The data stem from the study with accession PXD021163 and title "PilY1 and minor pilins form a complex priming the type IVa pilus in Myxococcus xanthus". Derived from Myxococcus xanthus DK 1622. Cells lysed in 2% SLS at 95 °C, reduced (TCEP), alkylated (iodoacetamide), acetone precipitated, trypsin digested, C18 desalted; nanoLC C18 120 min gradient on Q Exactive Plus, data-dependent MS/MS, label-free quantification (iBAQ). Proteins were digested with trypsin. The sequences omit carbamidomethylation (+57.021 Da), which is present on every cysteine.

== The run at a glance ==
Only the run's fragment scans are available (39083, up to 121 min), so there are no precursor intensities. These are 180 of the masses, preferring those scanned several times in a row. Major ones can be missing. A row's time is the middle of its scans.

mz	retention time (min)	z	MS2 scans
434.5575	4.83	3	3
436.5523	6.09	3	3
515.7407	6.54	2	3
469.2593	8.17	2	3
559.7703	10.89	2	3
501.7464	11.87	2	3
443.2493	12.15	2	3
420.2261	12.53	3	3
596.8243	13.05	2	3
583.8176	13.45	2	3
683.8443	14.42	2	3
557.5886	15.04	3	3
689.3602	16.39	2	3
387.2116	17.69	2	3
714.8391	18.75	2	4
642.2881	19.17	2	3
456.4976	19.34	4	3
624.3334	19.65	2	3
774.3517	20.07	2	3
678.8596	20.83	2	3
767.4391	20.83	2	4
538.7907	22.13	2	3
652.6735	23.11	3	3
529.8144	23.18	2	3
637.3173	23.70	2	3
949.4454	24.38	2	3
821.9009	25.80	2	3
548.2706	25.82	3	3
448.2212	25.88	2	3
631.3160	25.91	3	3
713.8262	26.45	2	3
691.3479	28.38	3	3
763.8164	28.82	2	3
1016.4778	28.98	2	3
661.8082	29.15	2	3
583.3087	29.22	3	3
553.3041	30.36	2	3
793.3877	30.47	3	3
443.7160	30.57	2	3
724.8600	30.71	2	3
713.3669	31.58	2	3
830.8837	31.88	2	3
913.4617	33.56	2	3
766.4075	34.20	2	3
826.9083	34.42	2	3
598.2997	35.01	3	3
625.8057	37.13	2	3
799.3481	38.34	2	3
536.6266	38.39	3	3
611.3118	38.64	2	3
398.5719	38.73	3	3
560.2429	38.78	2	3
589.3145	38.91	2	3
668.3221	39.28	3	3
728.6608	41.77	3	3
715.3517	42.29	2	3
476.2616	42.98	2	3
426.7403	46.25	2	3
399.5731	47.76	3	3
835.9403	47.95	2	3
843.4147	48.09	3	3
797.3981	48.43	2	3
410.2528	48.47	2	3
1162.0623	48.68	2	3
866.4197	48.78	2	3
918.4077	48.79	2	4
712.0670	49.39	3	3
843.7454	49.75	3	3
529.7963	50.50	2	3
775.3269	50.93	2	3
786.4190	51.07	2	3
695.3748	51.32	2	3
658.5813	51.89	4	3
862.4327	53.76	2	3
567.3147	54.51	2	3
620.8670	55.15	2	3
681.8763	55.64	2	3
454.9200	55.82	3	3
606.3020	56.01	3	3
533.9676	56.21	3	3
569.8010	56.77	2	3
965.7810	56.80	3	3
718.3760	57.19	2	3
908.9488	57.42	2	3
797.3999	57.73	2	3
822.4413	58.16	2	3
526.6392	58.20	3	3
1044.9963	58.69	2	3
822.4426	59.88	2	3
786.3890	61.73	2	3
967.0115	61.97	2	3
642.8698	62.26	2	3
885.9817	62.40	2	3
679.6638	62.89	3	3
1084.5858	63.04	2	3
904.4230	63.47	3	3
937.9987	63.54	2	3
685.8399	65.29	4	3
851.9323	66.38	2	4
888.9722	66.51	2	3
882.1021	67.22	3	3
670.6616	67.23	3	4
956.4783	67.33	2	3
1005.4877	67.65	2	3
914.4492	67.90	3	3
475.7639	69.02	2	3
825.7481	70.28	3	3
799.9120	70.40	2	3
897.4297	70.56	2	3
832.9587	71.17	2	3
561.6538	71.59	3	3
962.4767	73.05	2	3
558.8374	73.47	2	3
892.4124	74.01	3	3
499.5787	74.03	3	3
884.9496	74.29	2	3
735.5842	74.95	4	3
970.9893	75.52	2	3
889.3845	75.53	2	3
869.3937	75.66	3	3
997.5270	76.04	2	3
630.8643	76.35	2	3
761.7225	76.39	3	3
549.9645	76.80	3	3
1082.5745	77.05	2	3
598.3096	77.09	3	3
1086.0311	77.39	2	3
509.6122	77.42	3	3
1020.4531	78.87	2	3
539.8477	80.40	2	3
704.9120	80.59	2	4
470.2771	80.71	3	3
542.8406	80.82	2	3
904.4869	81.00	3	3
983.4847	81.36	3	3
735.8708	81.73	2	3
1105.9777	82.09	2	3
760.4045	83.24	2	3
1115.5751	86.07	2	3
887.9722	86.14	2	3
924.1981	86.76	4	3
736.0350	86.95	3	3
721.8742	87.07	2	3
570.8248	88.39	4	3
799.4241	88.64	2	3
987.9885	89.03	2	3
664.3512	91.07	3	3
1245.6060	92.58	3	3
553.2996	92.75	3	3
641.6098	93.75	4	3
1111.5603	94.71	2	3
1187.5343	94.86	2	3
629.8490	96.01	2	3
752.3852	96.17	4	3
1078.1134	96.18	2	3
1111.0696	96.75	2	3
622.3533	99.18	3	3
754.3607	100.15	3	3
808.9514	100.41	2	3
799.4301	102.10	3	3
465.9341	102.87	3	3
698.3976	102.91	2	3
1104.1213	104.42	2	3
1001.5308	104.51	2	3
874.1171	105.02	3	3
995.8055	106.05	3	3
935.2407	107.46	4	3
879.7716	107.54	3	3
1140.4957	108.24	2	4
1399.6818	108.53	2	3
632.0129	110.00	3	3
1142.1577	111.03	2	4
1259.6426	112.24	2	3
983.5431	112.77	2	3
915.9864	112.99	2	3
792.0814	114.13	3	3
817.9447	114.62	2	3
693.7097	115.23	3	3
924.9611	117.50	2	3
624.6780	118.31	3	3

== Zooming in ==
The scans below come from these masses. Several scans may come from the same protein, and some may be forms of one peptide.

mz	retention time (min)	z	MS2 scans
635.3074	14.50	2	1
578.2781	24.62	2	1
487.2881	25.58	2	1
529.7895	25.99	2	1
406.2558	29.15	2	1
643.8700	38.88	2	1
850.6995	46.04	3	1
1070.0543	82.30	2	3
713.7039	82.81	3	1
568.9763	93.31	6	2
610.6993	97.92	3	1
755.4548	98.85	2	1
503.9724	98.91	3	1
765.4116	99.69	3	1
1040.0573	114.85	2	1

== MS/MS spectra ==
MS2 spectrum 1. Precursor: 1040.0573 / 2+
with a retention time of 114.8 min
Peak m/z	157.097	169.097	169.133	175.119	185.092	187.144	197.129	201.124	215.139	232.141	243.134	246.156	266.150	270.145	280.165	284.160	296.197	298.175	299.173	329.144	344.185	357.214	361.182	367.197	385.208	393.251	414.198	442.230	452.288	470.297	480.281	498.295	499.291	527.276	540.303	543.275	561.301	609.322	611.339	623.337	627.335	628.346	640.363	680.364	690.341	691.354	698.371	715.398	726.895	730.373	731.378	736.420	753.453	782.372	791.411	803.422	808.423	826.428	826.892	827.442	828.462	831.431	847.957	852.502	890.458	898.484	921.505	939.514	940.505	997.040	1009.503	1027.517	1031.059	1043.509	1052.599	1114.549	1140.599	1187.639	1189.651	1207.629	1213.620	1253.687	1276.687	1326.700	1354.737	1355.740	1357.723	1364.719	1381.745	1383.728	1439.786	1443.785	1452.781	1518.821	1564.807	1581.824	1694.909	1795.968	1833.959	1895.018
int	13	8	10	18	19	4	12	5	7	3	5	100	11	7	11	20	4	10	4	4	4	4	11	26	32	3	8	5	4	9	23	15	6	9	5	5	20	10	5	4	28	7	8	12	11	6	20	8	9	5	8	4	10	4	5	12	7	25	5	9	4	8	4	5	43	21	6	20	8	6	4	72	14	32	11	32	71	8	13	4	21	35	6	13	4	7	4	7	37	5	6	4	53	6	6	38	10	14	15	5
Matches:
1. SPVTLEAQIIHSLESLDAR (confidence 99%)
Source protein: OB-fold nucleic acid binding domain protein (MXAN_2808, Q1D8J8)
Assigned peaks:
ion	m/z
y1	175.12
y2	246.16
y3	361.18
y5	561.30
y6	690.34
y7	803.42
y8	890.46
y9	1027.52
y10	1140.60
y11	1253.69
y12	1381.75
y13	1452.78
y13^2	726.90
y14	1581.82
y14^2	791.41
y15	1694.91
y15^2	847.96
y16	1795.97
y16^2	898.48
y17	1895.02
b2	185.09
b3	284.16
b4	385.21
b5	498.30
b6	627.34
b7	698.37
b8	826.43
b9	939.51
b10	1052.60
b11	1189.65
b12	1276.69
b14	1518.82
b17	1833.96
y9-18	1009.50
y12-17	1364.72
y14-17	1564.81
b3-18	266.15
b4-18	367.20
b5-18	480.28
b6-18	609.32
b7-18	680.36
b8-18	808.42
b9-18	921.51
a2	157.10
a4	357.21
a5	470.30
parent-18^2	1031.06
int(PV-28)	169.13
int(TL-28)	187.14
int(PV)	197.13
int(VT)	201.12
int(TL)	215.14
int(LE)	243.13
int(PVT-18)	280.17
int(PVT)	298.18
int(EAQ)	329.14
int(LEAQ)	442.23
int(PVTLE)	540.30
int(PVTLEA)	611.34

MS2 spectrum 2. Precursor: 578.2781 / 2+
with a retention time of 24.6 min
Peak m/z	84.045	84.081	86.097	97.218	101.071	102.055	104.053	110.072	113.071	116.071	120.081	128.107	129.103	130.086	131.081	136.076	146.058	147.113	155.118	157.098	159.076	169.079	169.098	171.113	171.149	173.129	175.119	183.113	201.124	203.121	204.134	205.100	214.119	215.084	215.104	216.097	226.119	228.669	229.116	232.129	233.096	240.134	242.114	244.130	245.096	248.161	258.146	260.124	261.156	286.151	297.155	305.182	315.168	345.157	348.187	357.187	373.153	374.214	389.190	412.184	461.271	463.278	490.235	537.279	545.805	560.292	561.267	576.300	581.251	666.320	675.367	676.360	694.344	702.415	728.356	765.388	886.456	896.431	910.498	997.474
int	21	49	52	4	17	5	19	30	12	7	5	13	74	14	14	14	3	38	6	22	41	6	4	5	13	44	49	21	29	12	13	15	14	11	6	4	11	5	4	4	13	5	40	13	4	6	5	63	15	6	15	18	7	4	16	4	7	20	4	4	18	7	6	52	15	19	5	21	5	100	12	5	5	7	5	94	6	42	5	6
Matches:
1. TGTMVEYAQR (confidence 99%)
Source protein: Glycosyl hydrolase, family 57 (MXAN_2994, Q1D820)
Assigned peaks:
ion	m/z
y1	175.12
y3	374.21
y4	537.28
y5	666.32
y6	765.39
y7	896.43
y8	997.47
b2	159.08
b3	260.12
b5	490.24
y2-17	286.15
y3-17	357.19
b3-18	242.11
b4-18	373.15
a2	131.08
a3	232.13
int(TM-28)	205.10
int(TM-18)	215.08
int(TM)	233.10
imm E-18	84.05
imm Q	101.07
imm E	102.06
imm M	104.05
imm Y	136.08

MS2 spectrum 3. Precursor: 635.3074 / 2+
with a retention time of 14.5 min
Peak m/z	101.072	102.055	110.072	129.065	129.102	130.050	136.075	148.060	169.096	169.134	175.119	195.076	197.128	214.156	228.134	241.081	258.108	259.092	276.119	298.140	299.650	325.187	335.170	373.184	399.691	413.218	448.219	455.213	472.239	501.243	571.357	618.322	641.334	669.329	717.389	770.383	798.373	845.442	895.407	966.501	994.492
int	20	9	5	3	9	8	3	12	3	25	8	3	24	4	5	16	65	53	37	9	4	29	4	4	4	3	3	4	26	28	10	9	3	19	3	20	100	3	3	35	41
Matches:
1. RSEQPAEPVQE (confidence 99%)
Source protein: GST N-terminal domain-containing protein (MXAN_5252, Q1D1R9)
Assigned peaks:
ion	m/z
y1	148.06
y2	276.12
y4	472.24
b3	373.18
b4	501.24
b5^2	299.65
b6	669.33
b6^2	335.17
b7	798.37
b7^2	399.69
b8^2	448.22
b9	994.49
y1-18	130.05
y2-18	258.11
y2-17	259.09
y4-17	455.21
a6	641.33
a7	770.38
a9	966.50
int(PA)	169.10
int(PV-28)	169.13
int(PV)	197.13
int(VQ)	228.13
int(PAE)	298.14
int(PVQ)	325.19
imm Q	101.07
imm E	102.06

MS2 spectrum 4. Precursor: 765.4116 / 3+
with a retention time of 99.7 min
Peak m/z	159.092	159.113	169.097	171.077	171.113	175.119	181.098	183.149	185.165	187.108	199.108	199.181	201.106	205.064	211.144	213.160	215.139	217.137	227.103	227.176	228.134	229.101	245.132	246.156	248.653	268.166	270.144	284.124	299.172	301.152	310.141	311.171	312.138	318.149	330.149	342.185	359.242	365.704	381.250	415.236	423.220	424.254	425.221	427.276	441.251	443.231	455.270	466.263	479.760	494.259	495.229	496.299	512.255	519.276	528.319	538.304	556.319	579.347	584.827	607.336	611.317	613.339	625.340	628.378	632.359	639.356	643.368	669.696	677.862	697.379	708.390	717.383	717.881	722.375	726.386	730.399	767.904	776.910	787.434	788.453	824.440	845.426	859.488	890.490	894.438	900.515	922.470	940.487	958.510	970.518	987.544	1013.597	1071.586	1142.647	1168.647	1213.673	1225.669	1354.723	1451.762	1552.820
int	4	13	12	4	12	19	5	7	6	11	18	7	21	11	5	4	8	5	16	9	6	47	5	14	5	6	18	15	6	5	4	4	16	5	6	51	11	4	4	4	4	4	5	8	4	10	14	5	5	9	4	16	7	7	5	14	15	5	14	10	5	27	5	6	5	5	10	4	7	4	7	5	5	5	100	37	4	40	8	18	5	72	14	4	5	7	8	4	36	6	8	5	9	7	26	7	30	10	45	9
Matches:
1. VSTPMLLTPEGPLIDSFHIAR (confidence 99%)
Source protein: GST N-terminal domain-containing protein (MXAN_5252, Q1D1R9)
Assigned peaks:
ion	m/z
y1	175.12
y2	246.16
y3	359.24
y4	496.30
y4^2	248.65
y5	643.37
y6	730.40
y6^2	365.70
y7	845.43
y7^2	423.22
y8	958.51
y8^2	479.76
y9	1071.59
y10	1168.65
y10^2	584.83
y11	1225.67
y11^2	613.34
y12	1354.72
y12^2	677.86
y13	1451.76
y13^2	726.39
y14	1552.82
y14^2	776.91
y18^3	669.70
b2	187.11
y13-18^2	717.38
y14-18^2	767.90
y15-18^2	824.44
b2-18	169.10
b3-18	270.14
b6-18	611.32
a2	159.11
int(TP-28)	171.11
int(TP-18)	181.10
int(PL-28)	183.15
int(TP)	199.11
int(LL-28)	199.18
int(PM-28)	201.11
int(PL)	211.14
int(LT)	215.14
int(ML-28)	217.14
int(PE)	227.10
int(LL)	227.18
int(PM)	229.10
int(ML)	245.13
int(GPL)	268.17
int(PEG)	284.12
int(TPM-18)	312.14
int(TPM)	330.15
int(PML)	342.19
int(GPLI)	381.25
int(TPML)	443.23
int(PMLL)	455.27
int(PEGPL)	494.26
int(PMLLT)	556.32
y13-18^2 isotope	717.88

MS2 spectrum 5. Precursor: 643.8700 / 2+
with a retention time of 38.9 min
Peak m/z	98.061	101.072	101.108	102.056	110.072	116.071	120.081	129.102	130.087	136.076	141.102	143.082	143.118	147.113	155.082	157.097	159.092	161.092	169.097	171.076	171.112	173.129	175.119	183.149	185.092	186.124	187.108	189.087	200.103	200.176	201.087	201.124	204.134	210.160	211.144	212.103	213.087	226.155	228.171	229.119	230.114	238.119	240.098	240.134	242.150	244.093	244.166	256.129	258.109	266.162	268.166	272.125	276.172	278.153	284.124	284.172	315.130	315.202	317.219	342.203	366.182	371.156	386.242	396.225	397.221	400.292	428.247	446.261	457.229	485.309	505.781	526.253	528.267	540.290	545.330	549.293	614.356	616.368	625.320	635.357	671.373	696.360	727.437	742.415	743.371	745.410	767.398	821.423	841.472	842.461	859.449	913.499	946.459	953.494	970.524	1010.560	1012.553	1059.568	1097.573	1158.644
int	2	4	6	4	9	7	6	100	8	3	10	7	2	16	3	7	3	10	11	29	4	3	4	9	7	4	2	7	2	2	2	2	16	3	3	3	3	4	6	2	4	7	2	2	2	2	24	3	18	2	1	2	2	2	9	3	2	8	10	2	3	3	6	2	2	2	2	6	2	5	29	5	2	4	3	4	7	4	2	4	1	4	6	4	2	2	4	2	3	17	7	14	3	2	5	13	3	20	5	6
Matches:
1. KVSINEAVELGK (confidence 99%)
Source protein: Transcription antitermination protein NusB (nusB, Q1D350)
Assigned peaks:
ion	m/z
y1	147.11
y2	204.13
y3	317.22
y4	446.26
y5	545.33
y6	616.37
y7	745.41
y8	859.45
y10	1059.57
y11	1158.64
b2	228.17
b3	315.20
b6	671.37
b7	742.42
b8	841.47
b9	970.52
y1-18	129.10
y1-17	130.09
y2-18	186.12
y2-17	187.11
y4-18	428.25
b2-18	210.16
b2-17	211.14
b9-17	953.49
a1	101.11
a2	200.18
parent-17^2	635.36
int(NEA)	315.13
int(VEL)	342.20
imm E	102.06

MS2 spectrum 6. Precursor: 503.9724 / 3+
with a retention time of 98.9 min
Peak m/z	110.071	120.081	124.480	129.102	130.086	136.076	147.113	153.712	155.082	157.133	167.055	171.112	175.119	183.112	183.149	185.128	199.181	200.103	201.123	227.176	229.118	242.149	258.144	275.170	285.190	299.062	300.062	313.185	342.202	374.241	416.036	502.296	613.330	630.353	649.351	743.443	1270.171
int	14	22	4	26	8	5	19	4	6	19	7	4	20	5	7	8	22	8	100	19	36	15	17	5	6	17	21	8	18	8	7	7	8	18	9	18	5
Matches:
1. DLLLAGALLQQVQK (confidence 99%)
Source protein: OB-fold nucleic acid binding domain protein (MXAN_2808, Q1D8J8)
Assigned peaks:
ion	m/z
y1	147.11
y2	275.17
y3	374.24
y4	502.30
y5	630.35
y6	743.44
b2	229.12
b3	342.20
y1-18	129.10
y1-17	130.09
y2-17	258.14
y5-17	613.33
a2	201.12
int(LA-28)	157.13
int(LA)	185.13
int(LL-28)	199.18
int(AGA)	200.10
int(LL)	227.18
int(LQ)	242.15
int(LAGA)	313.19

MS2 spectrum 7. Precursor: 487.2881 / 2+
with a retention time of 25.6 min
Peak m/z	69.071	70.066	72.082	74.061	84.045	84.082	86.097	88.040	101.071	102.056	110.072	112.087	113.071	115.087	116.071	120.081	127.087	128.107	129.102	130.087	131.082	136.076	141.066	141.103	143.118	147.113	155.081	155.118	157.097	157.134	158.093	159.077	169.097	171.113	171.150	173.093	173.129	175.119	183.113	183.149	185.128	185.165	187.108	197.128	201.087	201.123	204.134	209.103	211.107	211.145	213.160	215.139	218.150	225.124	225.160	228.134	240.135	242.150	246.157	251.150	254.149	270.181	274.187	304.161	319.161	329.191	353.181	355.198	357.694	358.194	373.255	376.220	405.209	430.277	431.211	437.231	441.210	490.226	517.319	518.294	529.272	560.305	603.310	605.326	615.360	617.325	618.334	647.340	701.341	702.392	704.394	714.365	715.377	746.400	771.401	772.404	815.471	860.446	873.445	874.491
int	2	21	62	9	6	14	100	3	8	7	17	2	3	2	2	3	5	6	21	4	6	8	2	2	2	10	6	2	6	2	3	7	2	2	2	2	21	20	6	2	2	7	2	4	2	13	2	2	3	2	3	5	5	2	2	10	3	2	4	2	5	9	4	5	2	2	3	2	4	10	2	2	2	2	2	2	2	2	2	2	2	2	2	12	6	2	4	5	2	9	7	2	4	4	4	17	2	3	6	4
Matches:
1. VGLVSAAGTAK (confidence 99%)
Source protein: ATP-dependent DNA helicase RecG (recG, Q1D6X0)
Assigned peaks:
ion	m/z
y1	147.11
y2	218.15
y4	376.22
y6	518.29
y7	605.33
y8	704.39
b2	157.10
b3	270.18
y1-17	130.09
y2-17	201.12
a2	129.10
imm V	72.08
imm T	74.06
imm K-17	84.08
imm L/I	86.10

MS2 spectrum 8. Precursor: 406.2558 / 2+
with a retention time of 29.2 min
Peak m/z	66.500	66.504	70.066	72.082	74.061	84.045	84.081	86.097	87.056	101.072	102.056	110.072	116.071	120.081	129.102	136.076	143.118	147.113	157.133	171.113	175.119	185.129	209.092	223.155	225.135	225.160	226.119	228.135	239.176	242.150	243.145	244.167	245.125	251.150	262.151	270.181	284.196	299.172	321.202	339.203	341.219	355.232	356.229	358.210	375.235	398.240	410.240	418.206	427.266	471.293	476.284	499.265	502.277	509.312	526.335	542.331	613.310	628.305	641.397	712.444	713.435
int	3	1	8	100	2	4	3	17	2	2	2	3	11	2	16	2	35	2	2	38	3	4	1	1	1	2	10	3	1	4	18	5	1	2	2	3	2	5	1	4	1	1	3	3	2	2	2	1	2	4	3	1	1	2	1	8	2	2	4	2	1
Matches:
1. VAVALNKP (confidence 99%)
Source protein: Transcription antitermination protein NusB (nusB, Q1D350)
Assigned peaks:
ion	m/z
y1	116.07
y2	244.17
y3	358.21
y4	471.29
y5	542.33
y6	641.40
y6^2	321.20
y7	712.44
b2	171.11
b3	270.18
b4	341.22
a2	143.12
int(AL-28)	157.13
int(AL)	185.13
int(LN)	228.14
int(AVA)	242.15
int(NK)	243.15
int(VAL)	284.20
int(ALN)	299.17
int(AVAL)	355.23
int(LNK)	356.23
int(VALN)	398.24
int(ALNK)	427.27
imm P	70.07
imm V	72.08
imm K-17	84.08
imm L/I	86.10
imm N	87.06
Probable second peptide in the scan: GRVEGELTLSR (3+), giving y1 175.12, y2 262.15, y3 375.24, y4 476.28, b5 499.27, b6 628.31

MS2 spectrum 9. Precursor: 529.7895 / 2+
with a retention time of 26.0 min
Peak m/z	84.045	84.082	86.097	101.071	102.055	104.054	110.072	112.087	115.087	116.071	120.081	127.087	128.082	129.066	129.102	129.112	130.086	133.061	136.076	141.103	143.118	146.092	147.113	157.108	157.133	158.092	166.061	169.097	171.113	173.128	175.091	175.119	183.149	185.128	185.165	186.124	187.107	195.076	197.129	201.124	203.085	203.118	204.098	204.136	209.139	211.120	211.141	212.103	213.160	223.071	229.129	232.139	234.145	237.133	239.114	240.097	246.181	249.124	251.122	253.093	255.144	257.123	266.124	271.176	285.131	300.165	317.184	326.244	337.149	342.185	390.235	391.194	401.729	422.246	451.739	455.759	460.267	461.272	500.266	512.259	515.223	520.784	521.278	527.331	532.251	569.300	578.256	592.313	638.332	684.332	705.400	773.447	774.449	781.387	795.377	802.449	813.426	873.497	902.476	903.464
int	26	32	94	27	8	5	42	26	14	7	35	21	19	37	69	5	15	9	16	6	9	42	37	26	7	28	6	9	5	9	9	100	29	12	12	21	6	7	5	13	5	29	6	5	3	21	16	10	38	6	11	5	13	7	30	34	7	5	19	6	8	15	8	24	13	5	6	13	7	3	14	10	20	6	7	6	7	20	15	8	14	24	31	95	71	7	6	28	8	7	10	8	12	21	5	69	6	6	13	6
Matches:
1. QQPLMAGSVK (confidence 90%)
Source protein: Polyketide synthase type I (MXAN_4298, Q1D4F0)
Assigned peaks:
ion	m/z
y1	147.11
y2	246.18
y4	390.24
y5	461.27
y6	592.31
y7	705.40
y8	802.45
y8^2	401.73
b2	257.12
y1-18	129.10
y1-17	130.09
b2-18	239.11
b2-17	240.10
b3-17	337.15
b8-18	795.38
a1	101.07
a2	229.13
parent-18^2	520.78
parent-17^2	521.28
int(PLM)	342.19
imm Q-17	84.05
imm K-17	84.08
imm L/I	86.10
imm M	104.05

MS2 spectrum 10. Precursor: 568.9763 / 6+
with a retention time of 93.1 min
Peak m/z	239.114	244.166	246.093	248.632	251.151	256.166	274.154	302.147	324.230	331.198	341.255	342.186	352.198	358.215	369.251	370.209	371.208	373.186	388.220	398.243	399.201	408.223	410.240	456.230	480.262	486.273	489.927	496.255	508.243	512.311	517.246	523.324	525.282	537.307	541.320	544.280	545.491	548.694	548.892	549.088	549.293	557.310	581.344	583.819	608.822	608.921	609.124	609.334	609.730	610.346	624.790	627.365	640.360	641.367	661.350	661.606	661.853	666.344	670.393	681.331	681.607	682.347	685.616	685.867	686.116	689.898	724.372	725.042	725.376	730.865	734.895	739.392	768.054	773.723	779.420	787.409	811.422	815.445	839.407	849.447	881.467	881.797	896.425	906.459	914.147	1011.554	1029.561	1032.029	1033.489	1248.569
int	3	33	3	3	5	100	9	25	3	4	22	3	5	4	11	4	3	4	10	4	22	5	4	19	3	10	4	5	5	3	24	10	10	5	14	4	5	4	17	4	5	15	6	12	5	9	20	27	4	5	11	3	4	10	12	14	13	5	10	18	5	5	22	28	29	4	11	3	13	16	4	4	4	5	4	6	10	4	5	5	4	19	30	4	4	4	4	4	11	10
Matches:
1. ALAIPGFPPLLEQHLTHLVISQHGDAQHGSPK (confidence 99%)
Source protein: OB-fold nucleic acid binding domain protein (MXAN_2808, Q1D8J8)
Assigned peaks:
ion	m/z
y2	244.17
y3	331.20
y4	388.22
y5	525.28
y7	724.37
y8	839.41
y9	896.43
y10	1033.49
y10^2	517.25
y12	1248.57
y12^2	624.79
y13^2	681.33
y14^2	730.87
y15^2	787.41
y17^2	906.46
y21^3	773.72
y22^3	811.42
y24^3	881.47
b3	256.17
b4	369.25
b6	523.32
b7	670.39
y4-18	370.21
a4	341.26
int(PLL)	324.23
int(HLT)	352.20
int(PGFP)	399.20
int(PGFPP)	496.26

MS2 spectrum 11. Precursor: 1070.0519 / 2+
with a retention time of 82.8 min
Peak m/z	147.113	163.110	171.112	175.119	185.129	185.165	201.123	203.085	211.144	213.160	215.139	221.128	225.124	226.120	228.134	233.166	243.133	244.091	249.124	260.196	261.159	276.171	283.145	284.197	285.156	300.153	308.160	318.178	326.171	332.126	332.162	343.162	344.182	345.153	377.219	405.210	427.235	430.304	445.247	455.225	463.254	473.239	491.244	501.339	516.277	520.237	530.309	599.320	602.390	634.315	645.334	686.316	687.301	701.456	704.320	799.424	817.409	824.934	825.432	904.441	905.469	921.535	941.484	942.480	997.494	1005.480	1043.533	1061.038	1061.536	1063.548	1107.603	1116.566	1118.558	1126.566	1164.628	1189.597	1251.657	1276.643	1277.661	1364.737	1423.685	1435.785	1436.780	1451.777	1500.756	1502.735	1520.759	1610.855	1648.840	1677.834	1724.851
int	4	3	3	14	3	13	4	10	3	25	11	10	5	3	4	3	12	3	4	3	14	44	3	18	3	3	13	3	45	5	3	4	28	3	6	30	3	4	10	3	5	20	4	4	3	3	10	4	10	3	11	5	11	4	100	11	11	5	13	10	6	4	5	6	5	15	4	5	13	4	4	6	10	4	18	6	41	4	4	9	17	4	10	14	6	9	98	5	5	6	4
Matches:
1. ELTFKPFSALTSLPSDSGNK (confidence 99%)
Source protein: OB-fold nucleic acid binding domain protein (MXAN_2808, Q1D8J8)
Assigned peaks:
ion	m/z
y1	147.11
y2	261.16
y3	318.18
y4	405.21
y5	520.24
y7	704.32
y8	817.41
y9	904.44
y10	1005.48
y11	1118.56
y12	1189.60
y13	1276.64
y14	1423.69
y15	1520.76
y16	1648.84
y16^2	824.93
b2	243.13
b3	344.18
b4	491.24
b13	1435.79
y7-18	686.32
y7-17	687.30
y15-18	1502.74
b2-18	225.12
b3-18	326.17
b4-18	473.24
a2	215.14
a4	463.25
parent-18^2	1061.04
parent-17^2	1061.54
int(AL)	185.13
int(SL)	201.12
int(LP)	211.14
int(TF-28)	221.13
int(TF)	249.12
int(FK)	276.17
int(PFS)	332.16
int(TFK)	377.22
Probable second peptide in the scan: VLAMDGTSISGGEGYVTAGLLK (2+), giving b2 213.16, y2 260.20, b3 284.20, y4 430.30, y5 501.34, y6 602.39, y7 701.46, y9 921.54, y11 1107.60, y12 1164.63, y13 1251.66, y14 1364.74, y15 1451.78

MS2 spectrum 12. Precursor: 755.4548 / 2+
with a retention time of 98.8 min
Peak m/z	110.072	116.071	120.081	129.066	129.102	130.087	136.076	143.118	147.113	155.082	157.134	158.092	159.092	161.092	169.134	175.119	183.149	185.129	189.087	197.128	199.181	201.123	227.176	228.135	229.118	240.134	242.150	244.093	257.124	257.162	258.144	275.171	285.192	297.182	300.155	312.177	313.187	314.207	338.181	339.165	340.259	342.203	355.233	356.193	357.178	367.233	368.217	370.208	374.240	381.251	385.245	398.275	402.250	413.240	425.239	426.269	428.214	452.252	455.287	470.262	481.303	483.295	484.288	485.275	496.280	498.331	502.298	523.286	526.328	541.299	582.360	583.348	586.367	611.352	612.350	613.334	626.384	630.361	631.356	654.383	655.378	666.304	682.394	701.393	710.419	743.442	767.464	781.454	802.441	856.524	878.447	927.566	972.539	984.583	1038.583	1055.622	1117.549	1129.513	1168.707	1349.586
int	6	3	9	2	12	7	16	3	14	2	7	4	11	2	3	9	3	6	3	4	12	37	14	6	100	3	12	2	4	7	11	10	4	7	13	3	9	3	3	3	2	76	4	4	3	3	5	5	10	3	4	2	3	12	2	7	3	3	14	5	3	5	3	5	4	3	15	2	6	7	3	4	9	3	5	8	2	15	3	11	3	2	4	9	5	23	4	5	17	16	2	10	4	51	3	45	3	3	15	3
The same neutral mass as scan 6, at another charge and at about the same time. Recurring here: scan 6's b2, b3, y1, y2, y3, y4, y5 and y6.
Matches:
1. DLLLAGALLQQVQK (confidence 99%)
Source protein: OB-fold nucleic acid binding domain protein (MXAN_2808, Q1D8J8)
Assigned peaks:
ion	m/z
y1	147.11
y2	275.17
y3	374.24
y4	502.30
y5	630.36
y6	743.44
y7	856.52
y8	927.57
y9	984.58
y10	1055.62
y11	1168.71
b2	229.12
b3	342.20
b4	455.29
b5	526.33
b6	583.35
b7	654.38
b8	767.46
y1-18	129.10
y1-17	130.09
y2-18	257.16
y2-17	258.14
y4-17	485.28
y5-17	613.33
y9-17^2	484.29
a2	201.12
a3	314.21
a5	498.33
a7	626.38
int(AG)	129.07
int(LA-28)	157.13
int(LA)	185.13
int(LL-28)	199.18
int(LL)	227.18
int(QV)	228.14
int(LQ)	242.15
int(QQ)	257.12
int(LAGA)	313.19
int(LLL)	340.26
int(LLQ)	355.23
int(QQV)	356.19
int(LQQ)	370.21
int(ALLQ)	426.27
int(LLQQ)	483.30
Probable second peptide in the scan: STWNFHLGGEYGITDALQVR (3+), giving y1 175.12, b2 189.09, y5 586.37, y6 701.39, y7 802.44, b10 1129.51, b12 1349.59

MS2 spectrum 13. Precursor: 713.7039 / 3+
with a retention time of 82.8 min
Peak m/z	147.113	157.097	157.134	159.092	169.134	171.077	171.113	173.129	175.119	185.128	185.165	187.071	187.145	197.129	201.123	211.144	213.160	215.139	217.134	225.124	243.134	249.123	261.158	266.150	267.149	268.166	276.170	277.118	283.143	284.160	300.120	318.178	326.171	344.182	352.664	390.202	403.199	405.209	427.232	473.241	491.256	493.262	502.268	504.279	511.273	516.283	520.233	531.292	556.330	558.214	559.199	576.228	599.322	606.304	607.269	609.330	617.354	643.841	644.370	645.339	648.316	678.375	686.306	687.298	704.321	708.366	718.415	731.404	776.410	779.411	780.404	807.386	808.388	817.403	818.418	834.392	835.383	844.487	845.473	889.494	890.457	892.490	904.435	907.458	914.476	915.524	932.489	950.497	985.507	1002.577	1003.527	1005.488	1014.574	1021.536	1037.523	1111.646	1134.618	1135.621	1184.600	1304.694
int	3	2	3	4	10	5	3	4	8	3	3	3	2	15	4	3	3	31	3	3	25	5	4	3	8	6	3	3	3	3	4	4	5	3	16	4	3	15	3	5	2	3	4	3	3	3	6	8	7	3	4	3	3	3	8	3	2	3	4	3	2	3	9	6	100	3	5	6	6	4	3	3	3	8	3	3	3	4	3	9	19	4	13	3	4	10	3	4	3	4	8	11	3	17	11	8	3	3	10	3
The same neutral mass as scan 11, at another charge and at about the same time. Shared peaks include scan 11's y2, y3, y4, y5, y7, y8, y9 and y10.
Matches:
1. ELTFKPFSALTSLPSDSGNK (confidence 99%)
Source protein: OB-fold nucleic acid binding domain protein (MXAN_2808, Q1D8J8)
Assigned peaks:
ion	m/z
y1	147.11
y2	261.16
y3	318.18
y4	405.21
y5	520.23
y6	607.27
y7	704.32
y7^2	352.66
y8	817.40
y9	904.44
y10	1005.49
b2	243.13
b3	344.18
b4	491.26
b8	950.50
b9	1021.54
b9^2	511.27
b10	1134.62
y7-18	686.31
y7-17	687.30
b2-18	225.12
b3-18	326.17
b4-18	473.24
b8-18	932.49
b9-18	1003.53
b9-18^2	502.27
b11-18^2	609.33
b12-18	1304.69
a2	215.14
int(AL-28)	157.13
int(SL-28)	173.13
int(AL)	185.13
int(SL)	201.12
int(LP)	211.14
int(TF)	249.12
int(FK)	276.17
int(PSD)	300.12
int(PFSA)	403.20
int(PFSAL)	516.28
int(PSDSGN)	558.21
b10 isotope	1135.62

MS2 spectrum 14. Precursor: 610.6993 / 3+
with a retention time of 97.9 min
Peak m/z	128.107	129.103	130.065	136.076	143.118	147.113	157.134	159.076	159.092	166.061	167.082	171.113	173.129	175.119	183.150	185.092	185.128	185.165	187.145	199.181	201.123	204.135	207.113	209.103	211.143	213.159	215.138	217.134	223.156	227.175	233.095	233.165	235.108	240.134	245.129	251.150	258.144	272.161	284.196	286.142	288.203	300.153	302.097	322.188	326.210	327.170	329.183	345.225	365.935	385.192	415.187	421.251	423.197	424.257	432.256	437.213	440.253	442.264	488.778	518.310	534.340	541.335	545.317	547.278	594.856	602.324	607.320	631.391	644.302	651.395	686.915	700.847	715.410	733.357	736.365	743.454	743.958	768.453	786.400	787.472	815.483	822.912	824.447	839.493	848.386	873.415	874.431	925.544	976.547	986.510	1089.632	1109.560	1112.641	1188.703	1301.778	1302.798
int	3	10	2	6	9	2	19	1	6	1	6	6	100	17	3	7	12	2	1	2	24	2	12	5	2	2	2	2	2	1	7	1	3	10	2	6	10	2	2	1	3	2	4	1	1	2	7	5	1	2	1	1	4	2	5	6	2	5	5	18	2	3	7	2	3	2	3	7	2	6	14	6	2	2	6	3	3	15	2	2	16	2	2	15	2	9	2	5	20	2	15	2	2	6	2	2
Matches:
1. SLGSLALVLHAHLPFVR (confidence 99%)
Source protein: Glycosyl hydrolase, family 57 (MXAN_2994, Q1D820)
Assigned peaks:
ion	m/z
y1	175.12
y3	421.25
y4	518.31
y5	631.39
y6	768.45
y7	839.49
y8	976.55
y8^2	488.78
y9	1089.63
y9^2	545.32
y10	1188.70
y10^2	594.86
y11	1301.78
y11^2	651.40
y12^2	686.92
y13^2	743.45
y15^2	815.48
b2	201.12
b3	258.14
b3-18	240.13
b4-18	327.17
b5-18	440.25
a2	173.13
int(LG-28)	143.12
int(LG)	171.11
int(LP-28)	183.15
int(LV-28)	185.17
int(HA)	209.10
int(LP)	211.14
int(LV)	213.16
int(PF-28)	217.13
int(LH-28)	223.16
int(PF)	245.13
int(LH)	251.15
int(SLA)	272.16
int(ALV)	284.20
int(LHA)	322.19
int(GSLA)	329.18
y13^2 isotope	743.96
Probable second peptide in the scan: AIDVAHIFIDWDGTVR (3+), giving b2 185.13, b3 300.15, y4 432.26, b6 607.32, y6 733.36, y7 848.39

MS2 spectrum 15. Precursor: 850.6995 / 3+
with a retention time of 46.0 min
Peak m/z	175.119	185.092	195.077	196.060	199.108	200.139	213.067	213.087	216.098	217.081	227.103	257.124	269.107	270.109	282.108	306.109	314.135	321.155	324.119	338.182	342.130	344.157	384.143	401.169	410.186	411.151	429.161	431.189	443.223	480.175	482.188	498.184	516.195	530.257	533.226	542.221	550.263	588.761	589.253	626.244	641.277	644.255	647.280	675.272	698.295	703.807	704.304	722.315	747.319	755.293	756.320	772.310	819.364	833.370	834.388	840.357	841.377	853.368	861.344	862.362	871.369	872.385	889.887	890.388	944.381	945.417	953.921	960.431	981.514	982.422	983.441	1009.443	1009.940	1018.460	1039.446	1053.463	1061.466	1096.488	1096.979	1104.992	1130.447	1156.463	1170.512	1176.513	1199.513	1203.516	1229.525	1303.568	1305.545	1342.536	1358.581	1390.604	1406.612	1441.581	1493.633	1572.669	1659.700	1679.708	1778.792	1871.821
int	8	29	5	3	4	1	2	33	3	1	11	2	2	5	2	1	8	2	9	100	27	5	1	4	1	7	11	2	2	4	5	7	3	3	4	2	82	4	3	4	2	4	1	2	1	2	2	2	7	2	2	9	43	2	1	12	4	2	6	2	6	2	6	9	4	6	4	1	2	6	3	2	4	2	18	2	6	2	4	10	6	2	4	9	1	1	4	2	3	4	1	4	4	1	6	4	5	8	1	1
Matches:
1. DPESSQQVWSTEHGYPGDPDYR (confidence 99%)
Source protein: Glycosyl hydrolase, family 57 (MXAN_2994, Q1D820)
Assigned peaks:
ion	m/z
y1	175.12
y2	338.18
y4	550.26
y6	722.32
y7	819.36
y7^2	410.19
y8	982.42
y9	1039.45
y10	1176.51
y10^2	588.76
y11	1305.55
y12	1406.61
y12^2	703.81
y13	1493.63
y13^2	747.32
y14	1679.71
y14^2	840.36
y15	1778.79
y15^2	889.89
y16^2	953.92
y18^2	1061.47
y19^2	1104.99
b2	213.09
b3	342.13
b4	429.16
b5	516.20
b6	644.26
b7	772.31
b8	871.37
b13^2	756.32
y2-17	321.16
y5-18	647.28
y6-18	704.30
y16-17^2	945.42
y17-17^2	1009.44
b2-18	195.08
b3-18	324.12
b4-18	411.15
b5-18	498.18
b6-18	626.24
b7-17	755.29
b8-18	853.37
a2	185.09
a3	314.14
a4	401.17
int(PE-28)	199.11
int(SQ)	216.10
int(ES)	217.08
int(PE)	227.10
int(QQ)	257.12
int(PGD)	270.11
int(SQQ)	344.16
int(SSQQ)	431.19
int(SQQV)	443.22
int(PGDPD)	482.19
y15^2 isotope	890.39

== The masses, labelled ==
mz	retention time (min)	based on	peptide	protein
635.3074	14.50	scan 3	RSEQPAEPVQE	GST N-terminal domain-containing protein (Q1D1R9)
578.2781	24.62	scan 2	TGTMVEYAQR	Glycosyl hydrolase, family 57 (Q1D820)
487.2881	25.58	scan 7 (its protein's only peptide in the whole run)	VGLVSAAGTAK	recG (rests on one peptide)
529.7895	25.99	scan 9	QQPLMAGSVK	Polyketide synthase type I (Q1D4F0)
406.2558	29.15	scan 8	VAVALNKP	nusB
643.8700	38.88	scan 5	KVSINEAVELGK	nusB
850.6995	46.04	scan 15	DPESSQQVWSTEHGYPGDPDYR	Glycosyl hydrolase, family 57 (Q1D820)
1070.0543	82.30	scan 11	ELTFKPFSALTSLPSDSGNK	OB-fold nucleic acid binding domain protein (Q1D8J8)
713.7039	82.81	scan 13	ELTFKPFSALTSLPSDSGNK	OB-fold nucleic acid binding domain protein (Q1D8J8)
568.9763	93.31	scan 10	ALAIPGFPPLLEQHLTHLVISQHGDAQHGSPK	OB-fold nucleic acid binding domain protein (Q1D8J8)
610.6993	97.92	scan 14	SLGSLALVLHAHLPFVR	Glycosyl hydrolase, family 57 (Q1D820)
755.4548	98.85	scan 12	DLLLAGALLQQVQK	OB-fold nucleic acid binding domain protein (Q1D8J8)
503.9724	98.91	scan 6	DLLLAGALLQQVQK	OB-fold nucleic acid binding domain protein (Q1D8J8)
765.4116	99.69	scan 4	VSTPMLLTPEGPLIDSFHIAR	GST N-terminal domain-containing protein (Q1D1R9)
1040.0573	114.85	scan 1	SPVTLEAQIIHSLESLDAR	OB-fold nucleic acid binding domain protein (Q1D8J8)

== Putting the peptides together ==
- Scans 1, 6, 10, 11, 12 and 13: 4 peptides of OB-fold nucleic acid binding domain protein (MXAN_2808, Q1D8J8). These scans cover residues 232-245, 273-323 and 439-458 of its 466 residues.
- Scans 2, 14 and 15: 3 peptides of Glycosyl hydrolase, family 57 (MXAN_2994, Q1D820). These scans cover residues 2-18, 243-264 and 473-482 of its 529 residues.
- Scans 3 and 4: 2 peptides of GST N-terminal domain-containing protein (MXAN_5252, Q1D1R9). These scans cover residues 53-73 and 245-255 of its 255 residues.
- Scans 5 and 8: 2 peptides of Transcription antitermination protein NusB (nusB, Q1D350). These scans cover residues 104-115 and 133-140 of its 140 residues.